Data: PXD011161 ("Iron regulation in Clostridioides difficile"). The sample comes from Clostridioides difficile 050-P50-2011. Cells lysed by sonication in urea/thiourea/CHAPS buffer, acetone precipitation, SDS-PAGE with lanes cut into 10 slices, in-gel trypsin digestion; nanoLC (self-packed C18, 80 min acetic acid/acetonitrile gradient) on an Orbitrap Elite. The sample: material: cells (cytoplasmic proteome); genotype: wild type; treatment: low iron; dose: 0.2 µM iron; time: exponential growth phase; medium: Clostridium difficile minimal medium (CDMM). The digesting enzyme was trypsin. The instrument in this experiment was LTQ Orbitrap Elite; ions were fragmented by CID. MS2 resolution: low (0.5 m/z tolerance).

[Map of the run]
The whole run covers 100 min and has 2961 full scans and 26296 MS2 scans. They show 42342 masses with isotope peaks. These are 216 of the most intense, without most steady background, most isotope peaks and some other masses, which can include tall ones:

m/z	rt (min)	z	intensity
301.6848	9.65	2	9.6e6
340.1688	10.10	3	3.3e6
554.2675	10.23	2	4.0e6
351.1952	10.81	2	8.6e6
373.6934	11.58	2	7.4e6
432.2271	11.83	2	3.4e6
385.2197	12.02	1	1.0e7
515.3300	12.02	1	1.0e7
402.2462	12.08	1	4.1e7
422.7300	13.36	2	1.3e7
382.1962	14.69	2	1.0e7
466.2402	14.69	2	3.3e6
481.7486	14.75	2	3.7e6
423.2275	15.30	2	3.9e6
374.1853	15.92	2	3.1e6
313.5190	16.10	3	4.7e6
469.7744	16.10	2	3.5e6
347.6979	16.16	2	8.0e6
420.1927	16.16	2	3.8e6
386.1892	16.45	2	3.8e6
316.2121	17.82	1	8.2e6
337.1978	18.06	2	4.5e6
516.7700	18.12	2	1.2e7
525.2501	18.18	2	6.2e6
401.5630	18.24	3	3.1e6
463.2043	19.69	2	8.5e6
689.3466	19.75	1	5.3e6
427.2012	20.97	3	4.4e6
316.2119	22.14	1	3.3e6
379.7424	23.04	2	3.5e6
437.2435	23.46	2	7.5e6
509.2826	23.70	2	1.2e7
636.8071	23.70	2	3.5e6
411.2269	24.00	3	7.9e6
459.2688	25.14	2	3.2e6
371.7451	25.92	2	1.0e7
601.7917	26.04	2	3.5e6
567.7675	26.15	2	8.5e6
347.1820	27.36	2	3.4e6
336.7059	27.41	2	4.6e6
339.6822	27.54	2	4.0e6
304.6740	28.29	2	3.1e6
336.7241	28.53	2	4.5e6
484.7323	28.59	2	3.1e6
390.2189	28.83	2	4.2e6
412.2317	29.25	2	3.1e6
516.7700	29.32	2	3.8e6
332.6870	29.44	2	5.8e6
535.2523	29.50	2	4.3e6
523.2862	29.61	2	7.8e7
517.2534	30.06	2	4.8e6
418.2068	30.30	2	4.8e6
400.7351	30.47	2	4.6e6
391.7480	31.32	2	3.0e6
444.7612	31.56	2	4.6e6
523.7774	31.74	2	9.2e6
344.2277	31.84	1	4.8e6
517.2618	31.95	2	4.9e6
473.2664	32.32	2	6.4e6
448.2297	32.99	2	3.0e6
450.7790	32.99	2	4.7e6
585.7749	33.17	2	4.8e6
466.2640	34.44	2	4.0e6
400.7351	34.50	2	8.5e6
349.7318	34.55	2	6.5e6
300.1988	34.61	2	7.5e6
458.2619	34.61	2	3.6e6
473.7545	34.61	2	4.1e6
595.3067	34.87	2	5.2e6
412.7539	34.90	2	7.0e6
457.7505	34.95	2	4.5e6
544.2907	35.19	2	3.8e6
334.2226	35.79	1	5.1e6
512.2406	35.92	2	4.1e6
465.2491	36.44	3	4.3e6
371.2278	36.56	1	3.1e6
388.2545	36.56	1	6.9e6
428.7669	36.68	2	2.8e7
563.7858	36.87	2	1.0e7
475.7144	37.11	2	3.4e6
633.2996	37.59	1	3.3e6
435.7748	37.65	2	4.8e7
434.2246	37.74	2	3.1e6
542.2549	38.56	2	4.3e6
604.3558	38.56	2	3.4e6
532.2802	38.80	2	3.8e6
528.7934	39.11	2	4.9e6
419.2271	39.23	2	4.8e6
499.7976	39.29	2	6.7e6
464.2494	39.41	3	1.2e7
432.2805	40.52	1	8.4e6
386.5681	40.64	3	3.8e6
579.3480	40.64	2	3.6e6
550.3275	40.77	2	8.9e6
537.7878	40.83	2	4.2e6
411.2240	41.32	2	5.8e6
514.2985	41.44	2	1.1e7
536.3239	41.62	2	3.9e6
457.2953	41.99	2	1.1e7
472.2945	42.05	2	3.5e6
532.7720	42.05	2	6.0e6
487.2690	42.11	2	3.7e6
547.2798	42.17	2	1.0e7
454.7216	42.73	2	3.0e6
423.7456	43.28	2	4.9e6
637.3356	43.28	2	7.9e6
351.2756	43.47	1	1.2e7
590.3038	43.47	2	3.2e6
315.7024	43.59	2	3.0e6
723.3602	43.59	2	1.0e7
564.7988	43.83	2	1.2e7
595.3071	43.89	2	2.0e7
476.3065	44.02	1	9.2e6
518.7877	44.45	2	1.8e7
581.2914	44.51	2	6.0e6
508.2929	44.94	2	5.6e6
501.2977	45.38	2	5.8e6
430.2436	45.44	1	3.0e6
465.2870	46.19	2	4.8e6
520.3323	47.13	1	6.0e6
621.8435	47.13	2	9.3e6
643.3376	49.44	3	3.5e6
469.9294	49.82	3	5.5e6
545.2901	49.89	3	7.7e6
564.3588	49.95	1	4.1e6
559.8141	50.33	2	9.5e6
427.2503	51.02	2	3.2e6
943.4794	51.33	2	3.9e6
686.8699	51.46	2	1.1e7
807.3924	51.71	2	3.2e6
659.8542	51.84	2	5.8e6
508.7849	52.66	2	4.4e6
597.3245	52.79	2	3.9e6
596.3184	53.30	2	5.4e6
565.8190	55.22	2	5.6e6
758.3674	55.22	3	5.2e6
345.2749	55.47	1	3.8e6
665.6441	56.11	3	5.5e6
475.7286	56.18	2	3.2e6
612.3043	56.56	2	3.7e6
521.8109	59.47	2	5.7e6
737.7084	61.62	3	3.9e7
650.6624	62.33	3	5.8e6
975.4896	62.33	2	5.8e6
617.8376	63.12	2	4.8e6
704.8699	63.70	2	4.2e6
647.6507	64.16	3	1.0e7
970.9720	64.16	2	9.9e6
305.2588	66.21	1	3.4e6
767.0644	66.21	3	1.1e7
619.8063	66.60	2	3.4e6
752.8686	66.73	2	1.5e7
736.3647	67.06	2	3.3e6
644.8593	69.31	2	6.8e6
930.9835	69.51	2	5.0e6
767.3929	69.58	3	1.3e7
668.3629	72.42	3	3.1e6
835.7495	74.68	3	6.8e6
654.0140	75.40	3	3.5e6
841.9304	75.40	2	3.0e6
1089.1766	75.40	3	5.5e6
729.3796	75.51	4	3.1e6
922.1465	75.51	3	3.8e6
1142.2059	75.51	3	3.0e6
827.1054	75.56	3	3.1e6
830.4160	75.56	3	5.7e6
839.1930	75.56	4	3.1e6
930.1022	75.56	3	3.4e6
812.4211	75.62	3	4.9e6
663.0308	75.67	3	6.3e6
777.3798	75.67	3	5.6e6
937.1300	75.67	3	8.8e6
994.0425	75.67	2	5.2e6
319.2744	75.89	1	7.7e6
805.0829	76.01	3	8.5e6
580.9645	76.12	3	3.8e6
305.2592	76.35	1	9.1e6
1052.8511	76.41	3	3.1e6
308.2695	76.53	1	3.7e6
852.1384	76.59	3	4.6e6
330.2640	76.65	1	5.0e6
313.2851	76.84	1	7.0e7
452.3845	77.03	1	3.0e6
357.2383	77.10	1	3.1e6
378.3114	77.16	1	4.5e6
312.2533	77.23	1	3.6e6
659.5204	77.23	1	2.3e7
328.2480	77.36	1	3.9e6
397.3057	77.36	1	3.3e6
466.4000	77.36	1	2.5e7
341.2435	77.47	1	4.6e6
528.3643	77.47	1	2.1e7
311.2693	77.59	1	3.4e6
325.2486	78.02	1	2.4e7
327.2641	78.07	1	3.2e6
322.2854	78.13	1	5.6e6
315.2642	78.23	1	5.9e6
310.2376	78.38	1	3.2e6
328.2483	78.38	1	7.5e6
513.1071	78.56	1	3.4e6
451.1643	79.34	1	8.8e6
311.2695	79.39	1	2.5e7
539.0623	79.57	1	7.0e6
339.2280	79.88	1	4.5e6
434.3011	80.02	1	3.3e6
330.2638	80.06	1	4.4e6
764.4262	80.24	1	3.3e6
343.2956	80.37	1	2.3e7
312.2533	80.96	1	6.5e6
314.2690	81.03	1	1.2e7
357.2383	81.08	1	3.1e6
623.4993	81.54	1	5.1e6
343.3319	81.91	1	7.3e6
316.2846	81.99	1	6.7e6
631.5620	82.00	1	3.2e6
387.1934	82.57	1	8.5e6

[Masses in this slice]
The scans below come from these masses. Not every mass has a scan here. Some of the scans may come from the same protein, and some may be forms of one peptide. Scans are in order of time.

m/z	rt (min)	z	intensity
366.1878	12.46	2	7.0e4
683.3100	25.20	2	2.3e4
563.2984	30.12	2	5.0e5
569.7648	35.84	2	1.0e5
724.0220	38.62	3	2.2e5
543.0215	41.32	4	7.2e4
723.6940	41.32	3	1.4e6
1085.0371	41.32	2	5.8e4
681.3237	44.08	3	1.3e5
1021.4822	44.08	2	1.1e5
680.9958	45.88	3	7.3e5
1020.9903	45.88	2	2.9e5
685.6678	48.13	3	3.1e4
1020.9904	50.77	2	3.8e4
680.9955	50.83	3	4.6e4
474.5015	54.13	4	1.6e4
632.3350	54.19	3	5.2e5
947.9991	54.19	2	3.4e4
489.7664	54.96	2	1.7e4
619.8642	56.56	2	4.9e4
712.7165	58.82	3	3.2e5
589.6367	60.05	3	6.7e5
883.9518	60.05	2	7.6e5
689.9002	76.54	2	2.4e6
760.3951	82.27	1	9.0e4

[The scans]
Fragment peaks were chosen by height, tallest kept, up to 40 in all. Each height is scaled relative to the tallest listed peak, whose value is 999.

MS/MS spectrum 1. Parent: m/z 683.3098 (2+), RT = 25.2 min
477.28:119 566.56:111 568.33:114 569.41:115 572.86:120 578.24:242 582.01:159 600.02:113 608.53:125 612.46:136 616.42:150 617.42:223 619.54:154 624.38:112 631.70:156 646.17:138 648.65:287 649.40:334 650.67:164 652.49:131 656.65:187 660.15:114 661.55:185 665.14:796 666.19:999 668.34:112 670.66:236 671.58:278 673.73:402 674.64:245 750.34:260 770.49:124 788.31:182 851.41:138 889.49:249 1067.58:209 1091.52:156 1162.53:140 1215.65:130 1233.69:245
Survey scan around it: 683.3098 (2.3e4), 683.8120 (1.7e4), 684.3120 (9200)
Fragment ions:
477.28 y_5+
578.24 y_6+ +T
649.40 y_7+ +A
750.34 y_8+ +T
851.41 y_9+ +T
1067.58 y_11+ +SE
616.42 b_7+
788.31 b_9+ +TA
889.49 b_10+ +T
1091.52 b_12+ +DS
1162.53 b_13+ +A
1233.69 b_14+ +A
770.49 b_9-H2O+
1215.65 b_14-H2O+
Hits:
  AGAVSETTATDSAAN, almost certain
Protein: Hemagglutinin/adhesin cwpV (cwpV, Q188W0)

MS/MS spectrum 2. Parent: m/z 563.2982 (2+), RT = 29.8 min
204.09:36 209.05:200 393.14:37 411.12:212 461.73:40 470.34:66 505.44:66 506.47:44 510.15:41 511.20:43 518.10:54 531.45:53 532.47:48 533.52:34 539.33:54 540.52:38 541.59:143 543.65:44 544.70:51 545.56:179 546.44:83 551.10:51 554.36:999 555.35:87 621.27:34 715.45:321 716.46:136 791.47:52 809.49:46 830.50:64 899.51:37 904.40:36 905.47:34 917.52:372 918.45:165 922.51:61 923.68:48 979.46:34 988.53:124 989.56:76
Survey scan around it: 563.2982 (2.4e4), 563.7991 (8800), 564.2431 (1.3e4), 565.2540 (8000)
Fragment ions:
204.09 y_2+ +GK
505.44 y_5+ +STI
715.45 y_7+ +PI
830.50 y_8+ +D
917.52 y_9+ +S
988.53 y_10+ +A
209.05 b_2+ +HA
411.12 b_4+ +SD
621.27 b_6+ +PI
809.49 b_8+ +ST
922.51 b_9+ +I
979.46 b_10+ +G
899.51 y_9-H2O+
393.14 b_4-H2O+
791.47 b_8-H2O+
904.40 b_9-H2O+
554.36 p-H2O++
716.46 y_7+ M+1
918.45 y_9+ M+1
989.56 y_10+ M+1
Hits:
  HASDPISTIGK, almost certain
Protein: Hemagglutinin/adhesin cwpV (cwpV, Q188W0)

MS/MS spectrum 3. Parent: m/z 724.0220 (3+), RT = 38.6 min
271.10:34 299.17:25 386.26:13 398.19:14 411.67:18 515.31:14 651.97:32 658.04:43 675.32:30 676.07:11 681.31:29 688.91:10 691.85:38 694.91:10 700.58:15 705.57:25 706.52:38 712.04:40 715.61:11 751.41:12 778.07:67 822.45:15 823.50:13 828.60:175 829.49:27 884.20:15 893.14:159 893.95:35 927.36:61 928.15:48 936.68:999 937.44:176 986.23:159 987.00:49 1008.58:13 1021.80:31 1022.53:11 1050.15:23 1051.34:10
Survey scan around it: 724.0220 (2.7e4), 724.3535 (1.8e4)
Fragment ions:
691.85 y_13++
778.07 y_15++ +TA
828.60 y_16++ +T
893.14 y_17++ +E
936.68 y_18++ +S
986.23 y_19++ +V
1021.80 y_20++ +A
1050.15 y_21++ +G
299.17 b_4+
271.10 a_4+
Hits:
  AGAVSETTATDSAAN[Deamidated]ATFEVKK, almost certain
Protein: Hemagglutinin/adhesin cwpV (cwpV, Q188W0)

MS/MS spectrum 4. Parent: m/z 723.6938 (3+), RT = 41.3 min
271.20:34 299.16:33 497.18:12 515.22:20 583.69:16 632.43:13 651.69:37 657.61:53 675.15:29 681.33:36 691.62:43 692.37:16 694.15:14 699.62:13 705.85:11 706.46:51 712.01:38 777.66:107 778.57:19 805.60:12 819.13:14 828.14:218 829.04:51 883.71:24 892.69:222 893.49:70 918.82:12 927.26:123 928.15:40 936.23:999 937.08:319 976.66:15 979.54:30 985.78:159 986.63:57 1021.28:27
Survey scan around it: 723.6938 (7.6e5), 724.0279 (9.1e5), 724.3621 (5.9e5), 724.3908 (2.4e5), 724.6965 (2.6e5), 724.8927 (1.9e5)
Relative to scan 3, this peptide measures about 0.98 Da lighter. Shared peaks include that scan's b_4+, y_13++, y_15++, y_16++, y_17++, y_18++ and y_19++.
Fragment ions:
691.62 y_13++
777.66 y_15++ +TA
828.14 y_16++ +T
892.69 y_17++ +E
936.23 y_18++ +S
985.78 y_19++ +V
657.61 y_19+++
1021.28 y_20++ +A
681.33 y_20+++
299.16 b_4+
515.22 b_6+ +SE
271.20 a_4+
927.26 y_18-H2O++ or y_18-NH3++
Hits:
  AGAVSETTATDSAANATFEVKK, highly likely
Protein: Hemagglutinin/adhesin cwpV (cwpV, Q188W0)

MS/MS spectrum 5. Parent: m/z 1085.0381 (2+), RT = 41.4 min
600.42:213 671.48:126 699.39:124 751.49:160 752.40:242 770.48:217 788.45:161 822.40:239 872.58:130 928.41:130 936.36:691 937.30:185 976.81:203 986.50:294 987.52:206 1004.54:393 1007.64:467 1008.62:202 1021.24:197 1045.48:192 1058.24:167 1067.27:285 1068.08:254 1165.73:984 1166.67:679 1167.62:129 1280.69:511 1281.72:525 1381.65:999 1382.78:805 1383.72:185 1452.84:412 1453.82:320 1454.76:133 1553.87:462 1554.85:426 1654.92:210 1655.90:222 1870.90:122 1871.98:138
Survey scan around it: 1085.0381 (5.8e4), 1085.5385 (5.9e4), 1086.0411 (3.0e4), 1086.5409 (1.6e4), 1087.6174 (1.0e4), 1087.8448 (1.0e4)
Relative to scan 1, this peptide measures about 803.46 Da heavier. Recurring here: that scan's b_9+. Shifted by that mass: that scan's y_5+ to 1280.69 (y_12+ here), y_6+ to 1381.65 (y_13+ here), y_7+ to 1452.84 (y_14+ here), y_8+ to 1553.87 (y_15+ here), y_9+ to 1654.92 (y_16+ here).
Fragment ions:
751.49 y_6+
822.40 y_7+ +A
1007.64 y_9+ +AN
1165.73 y_11+ +SA
1280.69 y_12+ +D
1381.65 y_13+ +T
1452.84 y_14+ +A
1553.87 y_15+ +T
1654.92 y_16+ +T
1870.90 y_18+ +SE
936.36 y_18++
1021.24 y_20++ +AV
788.45 b_9+
1004.54 b_11+ +TD
976.81 y_19-H2O++
699.39 b_8-H2O+
770.48 b_9-H2O+
986.50 b_11-H2O+
987.52 b_11-H2O+ M+1
1008.62 y_9+ M+1
1166.67 y_11+ M+1
1382.78 y_13+ M+1
1453.82 y_14+ M+1
1554.85 y_15+ M+1
1655.90 y_16+ M+1
1871.98 y_18+ M+1
Hits:
  AGAVSETTATDSAANATFEVKK, almost certain
Protein: Hemagglutinin/adhesin cwpV (cwpV, Q188W0)

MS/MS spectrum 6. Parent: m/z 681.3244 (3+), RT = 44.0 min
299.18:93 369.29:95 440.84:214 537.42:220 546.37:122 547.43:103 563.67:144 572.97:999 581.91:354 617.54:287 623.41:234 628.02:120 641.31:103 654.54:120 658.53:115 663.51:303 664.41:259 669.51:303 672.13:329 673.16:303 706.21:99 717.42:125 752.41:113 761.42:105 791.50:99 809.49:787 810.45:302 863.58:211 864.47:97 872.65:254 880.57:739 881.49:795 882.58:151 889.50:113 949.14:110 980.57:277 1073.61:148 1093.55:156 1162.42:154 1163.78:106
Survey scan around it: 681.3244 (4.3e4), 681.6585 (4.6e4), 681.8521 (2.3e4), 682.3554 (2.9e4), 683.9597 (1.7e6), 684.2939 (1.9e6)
Against scan 3, the neutral mass is about 128.09 Da lighter. Recurring here: that scan's b_4+. Moved by the same mass, divided by the ion's charge: that scan's y_13++ to 628.02 (y_12++ here), y_18++ to 872.65 (y_17++ here).
Fragment ions:
623.41 y_5+
809.49 y_7+ +N[Deamidated]A
880.57 y_8+ +A
440.84 y_8++
628.02 y_12++
663.51 y_13++ +A
872.65 y_17++
299.18 b_4+
717.42 b_8+
889.50 b_10+ +AT
546.37 b_12++ +DS
581.91 b_13++ +A
617.54 b_14++ +A
791.50 y_7-H2O+
654.54 y_13-H2O++
537.42 b_12-H2O++
572.97 b_13-H2O++
863.58 y_17-H2O++ or y_8-NH3+
810.45 y_7+ M+1
Hits:
  AGAVSETTATDSAAN[Deamidated]ATFEVK, highly likely
Protein: Hemagglutinin/adhesin cwpV (cwpV, Q188W0)

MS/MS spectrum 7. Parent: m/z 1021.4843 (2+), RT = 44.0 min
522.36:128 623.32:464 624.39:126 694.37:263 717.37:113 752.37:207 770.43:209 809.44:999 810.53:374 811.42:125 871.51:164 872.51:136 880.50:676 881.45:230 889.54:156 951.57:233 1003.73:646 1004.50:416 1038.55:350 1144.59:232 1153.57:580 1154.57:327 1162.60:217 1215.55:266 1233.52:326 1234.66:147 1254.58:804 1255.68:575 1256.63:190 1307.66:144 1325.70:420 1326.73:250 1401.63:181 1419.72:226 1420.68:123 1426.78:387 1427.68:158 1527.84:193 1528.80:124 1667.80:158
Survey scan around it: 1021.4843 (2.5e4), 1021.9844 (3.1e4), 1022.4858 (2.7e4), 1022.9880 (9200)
The same neutral mass as scan 6, in a different charge state and at about the same time. Recurring here: scan 6's b_8+, b_10+, y_5+, y_7+ and y_8+.
Fragment ions:
522.36 y_4+
623.32 y_5+ +T
694.37 y_6+ +A
809.44 y_7+ +N[Deamidated]
880.50 y_8+ +A
951.57 y_9+ +A
1038.55 y_10+ +S
1153.57 y_11+ +D
1254.58 y_12+ +T
1325.70 y_13+ +A
1426.78 y_14+ +T
1527.84 y_15+ +T
717.37 b_8+
889.54 b_10+ +AT
1162.60 b_13+ +DSA
1233.52 b_14+ +A
1419.72 b_16+ +N[Deamidated]A
1667.80 b_18+ +TF
1307.66 y_13-H2O+
770.43 b_9-H2O+
871.51 b_10-H2O+
1144.59 b_13-H2O+
1215.55 b_14-H2O+
1401.63 b_16-H2O+
624.39 y_5+ M+1
810.53 y_7+ M+1
881.45 y_8+ M+1
1154.57 y_11+ M+1
1234.66 b_14+ M+1
1255.68 y_12+ M+1
1326.73 y_13+ M+1
1420.68 b_16+ M+1
1427.68 y_14+ M+1
1528.80 y_15+ M+1
Hits:
  AGAVSETTATDSAAN[Deamidated]ATFEVK, almost certain
Protein: Hemagglutinin/adhesin cwpV (cwpV, Q188W0)

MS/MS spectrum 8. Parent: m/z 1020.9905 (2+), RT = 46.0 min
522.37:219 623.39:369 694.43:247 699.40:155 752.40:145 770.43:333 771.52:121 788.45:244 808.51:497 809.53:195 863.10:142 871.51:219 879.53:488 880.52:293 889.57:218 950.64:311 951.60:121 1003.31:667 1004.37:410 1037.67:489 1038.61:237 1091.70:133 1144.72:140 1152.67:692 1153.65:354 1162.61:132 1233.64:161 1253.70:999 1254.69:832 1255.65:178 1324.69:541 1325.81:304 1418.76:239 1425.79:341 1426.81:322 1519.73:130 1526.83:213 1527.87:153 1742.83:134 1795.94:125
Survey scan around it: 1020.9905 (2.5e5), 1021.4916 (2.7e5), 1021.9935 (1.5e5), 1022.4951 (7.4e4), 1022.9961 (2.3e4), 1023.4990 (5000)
Compared with scan 7, this peptide measures about 0.99 Da lighter. The peaks in common include scan 7's b_10+, b_13+, b_14+, y_4+, y_5+ and y_6+.
Fragment ions:
522.37 y_4+
623.39 y_5+ +T
694.43 y_6+ +A
808.51 y_7+ +N
879.53 y_8+ +A
950.64 y_9+ +A
1037.67 y_10+ +S
1152.67 y_11+ +D
1253.70 y_12+ +T
1324.69 y_13+ +A
1425.79 y_14+ +T
1526.83 y_15+ +T
1742.83 y_17+ +SE
788.45 b_9+
889.57 b_10+ +T
1091.70 b_12+ +DS
1162.61 b_13+ +A
1233.64 b_14+ +A
1418.76 b_16+ +NA
1519.73 b_17+ +T
1795.94 b_19+ +FE
863.10 y_17-H2O++
699.40 b_8-H2O+
770.43 b_9-H2O+
871.51 b_10-H2O+
1144.72 b_13-H2O+
771.52 b_9-H2O+ M+1
809.53 y_7+ M+1
880.52 y_8+ M+1
951.60 y_9+ M+1
1038.61 y_10+ M+1
1153.65 y_11+ M+1
1254.69 y_12+ M+1
1325.81 y_13+ M+1
1426.81 y_14+ M+1
1527.87 y_15+ M+1
Hits:
  AGAVSETTATDSAANATFEVK, almost certain
Protein: Hemagglutinin/adhesin cwpV (cwpV, Q188W0)

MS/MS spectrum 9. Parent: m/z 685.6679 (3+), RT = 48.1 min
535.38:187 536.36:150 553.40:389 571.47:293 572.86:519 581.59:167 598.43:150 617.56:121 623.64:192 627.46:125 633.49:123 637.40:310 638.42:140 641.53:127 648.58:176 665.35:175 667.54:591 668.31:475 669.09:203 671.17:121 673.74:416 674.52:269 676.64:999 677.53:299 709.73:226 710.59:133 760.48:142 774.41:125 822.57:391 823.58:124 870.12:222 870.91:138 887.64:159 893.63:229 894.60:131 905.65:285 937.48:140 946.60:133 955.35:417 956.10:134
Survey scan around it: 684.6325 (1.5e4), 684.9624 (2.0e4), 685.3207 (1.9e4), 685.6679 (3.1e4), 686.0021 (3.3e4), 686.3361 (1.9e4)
Fragment ions:
637.40 y_5+
822.57 y_7+ +NA
893.63 y_8+ +A
617.56 b_14++
905.65 b_19++
955.35 b_20++ +V
598.43 b_7-H2O+
572.86 b_13-H2O++
760.48 b_17++ or a_9+
638.42 y_5+ M+1
823.58 y_7+ M+1
894.60 y_8+ M+1
Hits:
  AGAVSETTATDSAANATFE[Methyl]VK, about even
Protein: Hemagglutinin/adhesin cwpV (cwpV, Q188W0), if the peptide is right

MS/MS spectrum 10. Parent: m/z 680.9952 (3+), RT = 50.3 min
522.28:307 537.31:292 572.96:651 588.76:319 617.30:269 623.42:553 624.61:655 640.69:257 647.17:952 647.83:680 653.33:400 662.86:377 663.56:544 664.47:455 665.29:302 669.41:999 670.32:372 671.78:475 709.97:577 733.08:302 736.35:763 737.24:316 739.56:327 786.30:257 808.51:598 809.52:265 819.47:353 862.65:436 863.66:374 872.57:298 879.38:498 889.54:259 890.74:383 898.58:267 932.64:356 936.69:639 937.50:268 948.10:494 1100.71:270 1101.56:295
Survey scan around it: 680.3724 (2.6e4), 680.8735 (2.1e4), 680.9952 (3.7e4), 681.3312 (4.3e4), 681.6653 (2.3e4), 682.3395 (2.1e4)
The same neutral mass as scan 8, in a different charge state, but 4 min later. Shared peaks include scan 8's b_10+, y_4+, y_5+, y_7+ and y_8+.
Fragment ions:
522.28 y_4+
623.42 y_5+ +T
808.51 y_7+ +NA
879.38 y_8+ +A
662.86 y_13++
889.54 b_10+
617.30 b_14++
709.97 b_16++ +NA
898.58 b_19++ +TFE
948.10 b_20++ +V
537.31 b_12-H2O++
809.52 y_7+ M+1
Hits:
  AGAVSETTATDSAANATFEVK, highly likely
Protein: Hemagglutinin/adhesin cwpV (cwpV, Q188W0)

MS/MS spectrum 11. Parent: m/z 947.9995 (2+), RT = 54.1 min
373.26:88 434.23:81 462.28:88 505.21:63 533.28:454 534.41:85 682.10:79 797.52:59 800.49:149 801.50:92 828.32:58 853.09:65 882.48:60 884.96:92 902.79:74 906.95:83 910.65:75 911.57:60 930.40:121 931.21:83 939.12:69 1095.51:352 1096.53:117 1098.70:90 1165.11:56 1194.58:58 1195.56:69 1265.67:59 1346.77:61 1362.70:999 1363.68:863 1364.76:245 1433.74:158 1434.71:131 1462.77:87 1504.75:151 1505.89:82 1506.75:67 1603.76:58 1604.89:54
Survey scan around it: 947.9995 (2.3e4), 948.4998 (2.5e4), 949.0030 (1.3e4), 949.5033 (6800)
Fragment ions:
434.23 y_4+
797.52 y_7+ +TFD
910.65 y_8+ +L
1095.51 y_10+ +GQ
1194.58 y_11+ +V
1265.67 y_12+ +A
1362.70 y_13+ +P
682.10 y_13++
1433.74 y_14+ +A
1504.75 y_15+ +A
1603.76 y_16+ +V
462.28 b_4+
533.28 b_5+ +A
800.49 b_8+ +PAV
1098.70 b_11+ +GQL
1346.77 b_13+ +TF
373.26 b_3-H2O+
505.21 a_5+
939.12 p-H2O++
534.41 b_5+ M+1
801.50 b_8+ M+1
1096.53 y_10+ M+1
1363.68 y_13+ M+1
1434.71 y_14+ M+1
1505.89 y_15+ M+1
1604.89 y_16+ M+1
Hits:
  KYVAAPAVGQLTFDATDK, almost certain
Protein: Hemagglutinin/adhesin cwpV (cwpV, Q188W0)

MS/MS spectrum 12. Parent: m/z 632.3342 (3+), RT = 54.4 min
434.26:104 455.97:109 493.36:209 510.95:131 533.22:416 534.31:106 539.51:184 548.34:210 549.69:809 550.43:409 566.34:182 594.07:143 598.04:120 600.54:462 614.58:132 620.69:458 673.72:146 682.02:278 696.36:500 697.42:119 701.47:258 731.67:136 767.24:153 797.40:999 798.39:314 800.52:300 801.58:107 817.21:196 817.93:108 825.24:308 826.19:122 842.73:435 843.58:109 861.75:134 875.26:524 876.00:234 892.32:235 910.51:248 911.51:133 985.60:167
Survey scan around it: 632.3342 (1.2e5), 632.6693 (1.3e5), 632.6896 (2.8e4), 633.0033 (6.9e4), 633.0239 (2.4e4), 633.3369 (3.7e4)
Same neutral mass as scan 11, in a different charge state and at about the same time. The peaks in common include scan 11's b_5+, b_8+, y_4+, y_7+, y_8+ and y_13++.
Fragment ions:
434.26 y_4+
696.36 y_6+ +FD
797.40 y_7+ +T
910.51 y_8+ +L
455.97 y_8++
548.34 y_10++ +GQ
598.04 y_11++ +V
682.02 y_13++ +PA
533.22 b_5+
701.47 b_7+ +PA
800.52 b_8+ +V
985.60 b_10+ +GQ
493.36 b_10++
549.69 b_11++ +L
600.54 b_12++ +T
731.67 b_14++ +FD
767.24 b_15++ +A
817.93 b_16++ +T
875.26 b_17++ +D
510.95 y_9-H2O++
534.31 b_5+ M+1
697.42 y_6+ M+1
798.39 y_7+ M+1
801.58 b_8+ M+1
911.51 y_8+ M+1
Hits:
  KYVAAPAVGQLTFDATDK, almost certain
Protein: Hemagglutinin/adhesin cwpV (cwpV, Q188W0)

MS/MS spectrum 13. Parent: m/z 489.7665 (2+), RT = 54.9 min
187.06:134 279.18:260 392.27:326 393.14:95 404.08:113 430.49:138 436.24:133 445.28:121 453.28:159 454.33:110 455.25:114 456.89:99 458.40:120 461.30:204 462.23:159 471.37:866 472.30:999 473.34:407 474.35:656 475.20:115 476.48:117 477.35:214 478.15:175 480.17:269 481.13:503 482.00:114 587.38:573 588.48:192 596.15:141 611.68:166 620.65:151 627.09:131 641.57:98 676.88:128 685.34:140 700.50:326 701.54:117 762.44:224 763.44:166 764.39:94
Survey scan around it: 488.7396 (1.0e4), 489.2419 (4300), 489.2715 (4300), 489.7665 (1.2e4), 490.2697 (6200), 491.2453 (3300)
Fragment ions:
474.35 y_4+
587.38 y_5+ +I
700.50 y_6+ +I
279.18 b_2+ +YD
392.27 b_3+ +I
477.35 a_4+
481.13 p-H2O++
393.14 b_3+ M+1
475.20 y_4+ M+1
588.48 y_5+ M+1
701.54 y_6+ M+1
Hits:
  YDIIGEIR, highly likely
Protein: 4-aminobutyrate aminotransferase (gabT, A0AB74R1T2)

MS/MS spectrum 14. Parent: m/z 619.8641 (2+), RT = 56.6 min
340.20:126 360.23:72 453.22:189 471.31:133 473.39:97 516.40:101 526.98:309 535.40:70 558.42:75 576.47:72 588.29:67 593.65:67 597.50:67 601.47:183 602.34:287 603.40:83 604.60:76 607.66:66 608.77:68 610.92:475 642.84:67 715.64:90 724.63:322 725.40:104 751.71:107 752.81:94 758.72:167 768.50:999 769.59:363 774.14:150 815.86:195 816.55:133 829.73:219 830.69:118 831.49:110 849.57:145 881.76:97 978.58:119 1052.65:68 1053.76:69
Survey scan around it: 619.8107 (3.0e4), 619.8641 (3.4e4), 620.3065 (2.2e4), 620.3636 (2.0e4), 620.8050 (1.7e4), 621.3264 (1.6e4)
Fragment ions:
558.42 y_6+
768.50 y_8+ +PL
881.76 y_9+ +L
1052.65 y_12+ +GGG
526.98 y_12++
576.47 y_13++ +V
471.31 b_6+
978.58 y_11-NH3+
340.20 b_5-H2O+
453.22 b_6-H2O+
610.92 p-H2O++
769.59 y_8+ M+1
Hits:
  SVGGGLPLGAVVGR, highly likely
Protein: 4-aminobutyrate aminotransferase (gabT, A0AB74R1T2)

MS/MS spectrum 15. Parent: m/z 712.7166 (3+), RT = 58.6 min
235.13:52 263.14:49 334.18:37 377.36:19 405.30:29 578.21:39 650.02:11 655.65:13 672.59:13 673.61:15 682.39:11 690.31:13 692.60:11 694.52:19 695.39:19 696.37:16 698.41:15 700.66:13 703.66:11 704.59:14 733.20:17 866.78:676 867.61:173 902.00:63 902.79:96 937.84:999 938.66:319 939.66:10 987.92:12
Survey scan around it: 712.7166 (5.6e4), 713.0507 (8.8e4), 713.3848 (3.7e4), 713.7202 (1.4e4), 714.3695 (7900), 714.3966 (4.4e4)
Fragment ions:
866.78 y_16++
578.21 y_16+++
902.00 y_17++ +A
937.84 y_18++ +A
263.14 b_2+ +YV
334.18 b_3+ +A
405.30 b_4+ +A
235.13 a_2+
Hits:
  YVAAPAVGQLTFDATDKQIK, highly likely
Protein: Hemagglutinin/adhesin cwpV (cwpV, Q188W0)

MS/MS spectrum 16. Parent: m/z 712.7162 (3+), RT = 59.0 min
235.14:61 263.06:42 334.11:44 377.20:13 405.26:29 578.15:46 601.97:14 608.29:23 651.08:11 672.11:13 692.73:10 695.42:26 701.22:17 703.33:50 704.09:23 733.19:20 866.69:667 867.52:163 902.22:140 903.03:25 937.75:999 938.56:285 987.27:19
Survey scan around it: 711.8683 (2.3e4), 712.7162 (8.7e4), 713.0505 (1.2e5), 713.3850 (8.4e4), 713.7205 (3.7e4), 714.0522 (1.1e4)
The same precursor as scan 15 and at about the same time. Shared peaks include that scan's b_2+, b_3+, b_4+, y_16++, y_16+++, y_17++ and y_18++.
Fragment ions:
866.69 y_16++
578.15 y_16+++
902.22 y_17++ +A
937.75 y_18++ +A
263.06 b_2+ +YV
334.11 b_3+ +A
405.26 b_4+ +A
703.33 b_14++
695.42 y_12-H2O++
235.14 a_2+
Hits:
  YVAAPAVGQLTFDATDKQIK, highly likely
Protein: Hemagglutinin/adhesin cwpV (cwpV, Q188W0)

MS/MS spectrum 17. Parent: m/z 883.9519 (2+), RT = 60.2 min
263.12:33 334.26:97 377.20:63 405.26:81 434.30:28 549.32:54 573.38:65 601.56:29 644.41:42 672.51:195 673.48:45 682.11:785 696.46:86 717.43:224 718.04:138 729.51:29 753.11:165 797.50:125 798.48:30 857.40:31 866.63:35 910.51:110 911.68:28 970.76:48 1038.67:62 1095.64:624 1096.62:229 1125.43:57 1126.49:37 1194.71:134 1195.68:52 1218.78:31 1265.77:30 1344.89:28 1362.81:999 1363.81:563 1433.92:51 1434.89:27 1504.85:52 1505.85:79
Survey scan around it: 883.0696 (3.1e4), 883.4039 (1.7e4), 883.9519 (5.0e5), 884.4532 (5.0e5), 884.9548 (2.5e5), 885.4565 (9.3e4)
Relative to scan 12, this peptide measures about 128.09 Da lighter. Recurring here: that scan's y_4+, y_6+, y_7+, y_8+ and y_13++. Shifted by that mass: that scan's b_5+ to 405.26 (b_4+ here), b_7+ to 573.38 (b_6+ here), b_8+ to 672.51 (b_7+ here).
Fragment ions:
434.30 y_4+
549.32 y_5+ +D
696.46 y_6+ +F
797.50 y_7+ +T
910.51 y_8+ +L
1038.67 y_9+ +Q
1095.64 y_10+ +G
1194.71 y_11+ +V
1265.77 y_12+ +A
1362.81 y_13+ +P
682.11 y_13++
1433.92 y_14+ +A
717.43 y_14++
1504.85 y_15+ +A
753.11 y_15++
263.12 b_2+ +YV
334.26 b_3+ +A
405.26 b_4+ +A
573.38 b_6+ +PA
672.51 b_7+ +V
729.51 b_8+ +G
970.76 b_10+ +QL
1218.78 b_12+ +TF
1505.85 b_15+ +DAT
1344.89 y_13-H2O+
377.20 a_4+
644.41 a_7+
673.48 b_7+ M+1
798.48 y_7+ M+1
911.68 y_8+ M+1
1096.62 y_10+ M+1
1195.68 y_11+ M+1
1363.81 y_13+ M+1
1434.89 y_14+ M+1
Hits:
  YVAAPAVGQLTFDATDK, almost certain
Protein: Hemagglutinin/adhesin cwpV (cwpV, Q188W0)

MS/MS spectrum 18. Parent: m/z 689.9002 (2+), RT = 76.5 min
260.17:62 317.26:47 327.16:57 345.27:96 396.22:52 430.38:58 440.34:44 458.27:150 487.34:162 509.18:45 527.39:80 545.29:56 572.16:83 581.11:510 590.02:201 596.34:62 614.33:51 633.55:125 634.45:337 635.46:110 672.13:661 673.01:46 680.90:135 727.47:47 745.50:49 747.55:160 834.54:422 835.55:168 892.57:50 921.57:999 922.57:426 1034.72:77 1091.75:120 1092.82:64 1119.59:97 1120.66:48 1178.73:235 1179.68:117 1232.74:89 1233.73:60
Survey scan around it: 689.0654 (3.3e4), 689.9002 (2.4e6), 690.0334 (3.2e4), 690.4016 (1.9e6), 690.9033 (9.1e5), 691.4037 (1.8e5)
Fragment ions:
487.34 y_4+
634.45 y_5+ +F
747.55 y_6+ +L
834.54 y_7+ +S
921.57 y_8+ +S
1034.72 y_9+ +L
1091.75 y_10+ +G
1178.73 y_11+ +S
590.02 y_11++
633.55 y_12++ +S
345.27 b_4+
458.27 b_5+ +L
545.29 b_6+ +S
745.50 b_8+ +SL
892.57 b_9+ +F
1119.59 b_11+ +NI
1232.74 b_12+ +L
581.11 y_11-H2O++
327.16 b_4-H2O+
440.34 b_5-H2O+
527.39 b_6-H2O+
614.33 b_7-H2O+
727.47 b_8-H2O+
317.26 a_4+
430.38 a_5+
680.90 p-H2O++
635.46 y_5+ M+1
835.55 y_7+ M+1
922.57 y_8+ M+1
1092.82 y_10+ M+1
1120.66 b_11+ M+1
1179.68 y_11+ M+1
1233.73 b_12+ M+1
Hits:
  ISSGLSSLFNILK, almost certain
Protein: Hemagglutinin/adhesin cwpV (cwpV, Q188W0)

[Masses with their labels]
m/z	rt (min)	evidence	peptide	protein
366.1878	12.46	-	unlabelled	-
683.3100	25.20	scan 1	AGAVSETTATDSAAN	cwpV
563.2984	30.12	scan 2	HASDPISTIGK	cwpV
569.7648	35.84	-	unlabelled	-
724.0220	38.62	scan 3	AGAVSETTATDSAAN[Deamidated]ATFEVKK	cwpV
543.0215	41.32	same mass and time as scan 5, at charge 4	AGAVSETTATDSAANATFEVKK	cwpV
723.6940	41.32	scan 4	AGAVSETTATDSAANATFEVKK	cwpV
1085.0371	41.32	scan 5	AGAVSETTATDSAANATFEVKK	cwpV
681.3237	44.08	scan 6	AGAVSETTATDSAAN[Deamidated]ATFEVK	cwpV
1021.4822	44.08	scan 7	AGAVSETTATDSAAN[Deamidated]ATFEVK	cwpV
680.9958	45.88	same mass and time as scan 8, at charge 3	AGAVSETTATDSAANATFEVK	cwpV
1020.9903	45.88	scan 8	AGAVSETTATDSAANATFEVK	cwpV
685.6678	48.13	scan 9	AGAVSETTATDSAANATFE[Methyl]VK (only a guess)	cwpV, if the peptide is right
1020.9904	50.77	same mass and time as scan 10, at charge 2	AGAVSETTATDSAANATFEVK	cwpV
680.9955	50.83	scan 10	AGAVSETTATDSAANATFEVK	cwpV
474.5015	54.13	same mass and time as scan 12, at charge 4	KYVAAPAVGQLTFDATDK	cwpV
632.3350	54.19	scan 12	KYVAAPAVGQLTFDATDK	cwpV
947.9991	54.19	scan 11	KYVAAPAVGQLTFDATDK	cwpV
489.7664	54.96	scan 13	YDIIGEIR	gabT
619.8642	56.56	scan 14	SVGGGLPLGAVVGR	gabT
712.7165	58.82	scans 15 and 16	YVAAPAVGQLTFDATDKQIK	cwpV
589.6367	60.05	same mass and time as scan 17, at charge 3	YVAAPAVGQLTFDATDK	cwpV
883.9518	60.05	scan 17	YVAAPAVGQLTFDATDK	cwpV
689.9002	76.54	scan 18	ISSGLSSLFNILK	cwpV
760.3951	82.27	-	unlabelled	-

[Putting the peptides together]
- Scans 1, 2, 3, 4, 5, 6, 7, 8, 10, 11, 12, 15, 16, 17 and 18: 8 peptides of Hemagglutinin/adhesin cwpV (cwpV, Q188W0). These scans cover residues 735-776 and 1599-1622 of its 1622 residues. Scan 9 may belong here too.
- Scans 13 and 14: 2 peptides of 4-aminobutyrate aminotransferase (gabT, A0AB74R1T2). These scans cover residues 272-285 and 345-352 of its 441 residues.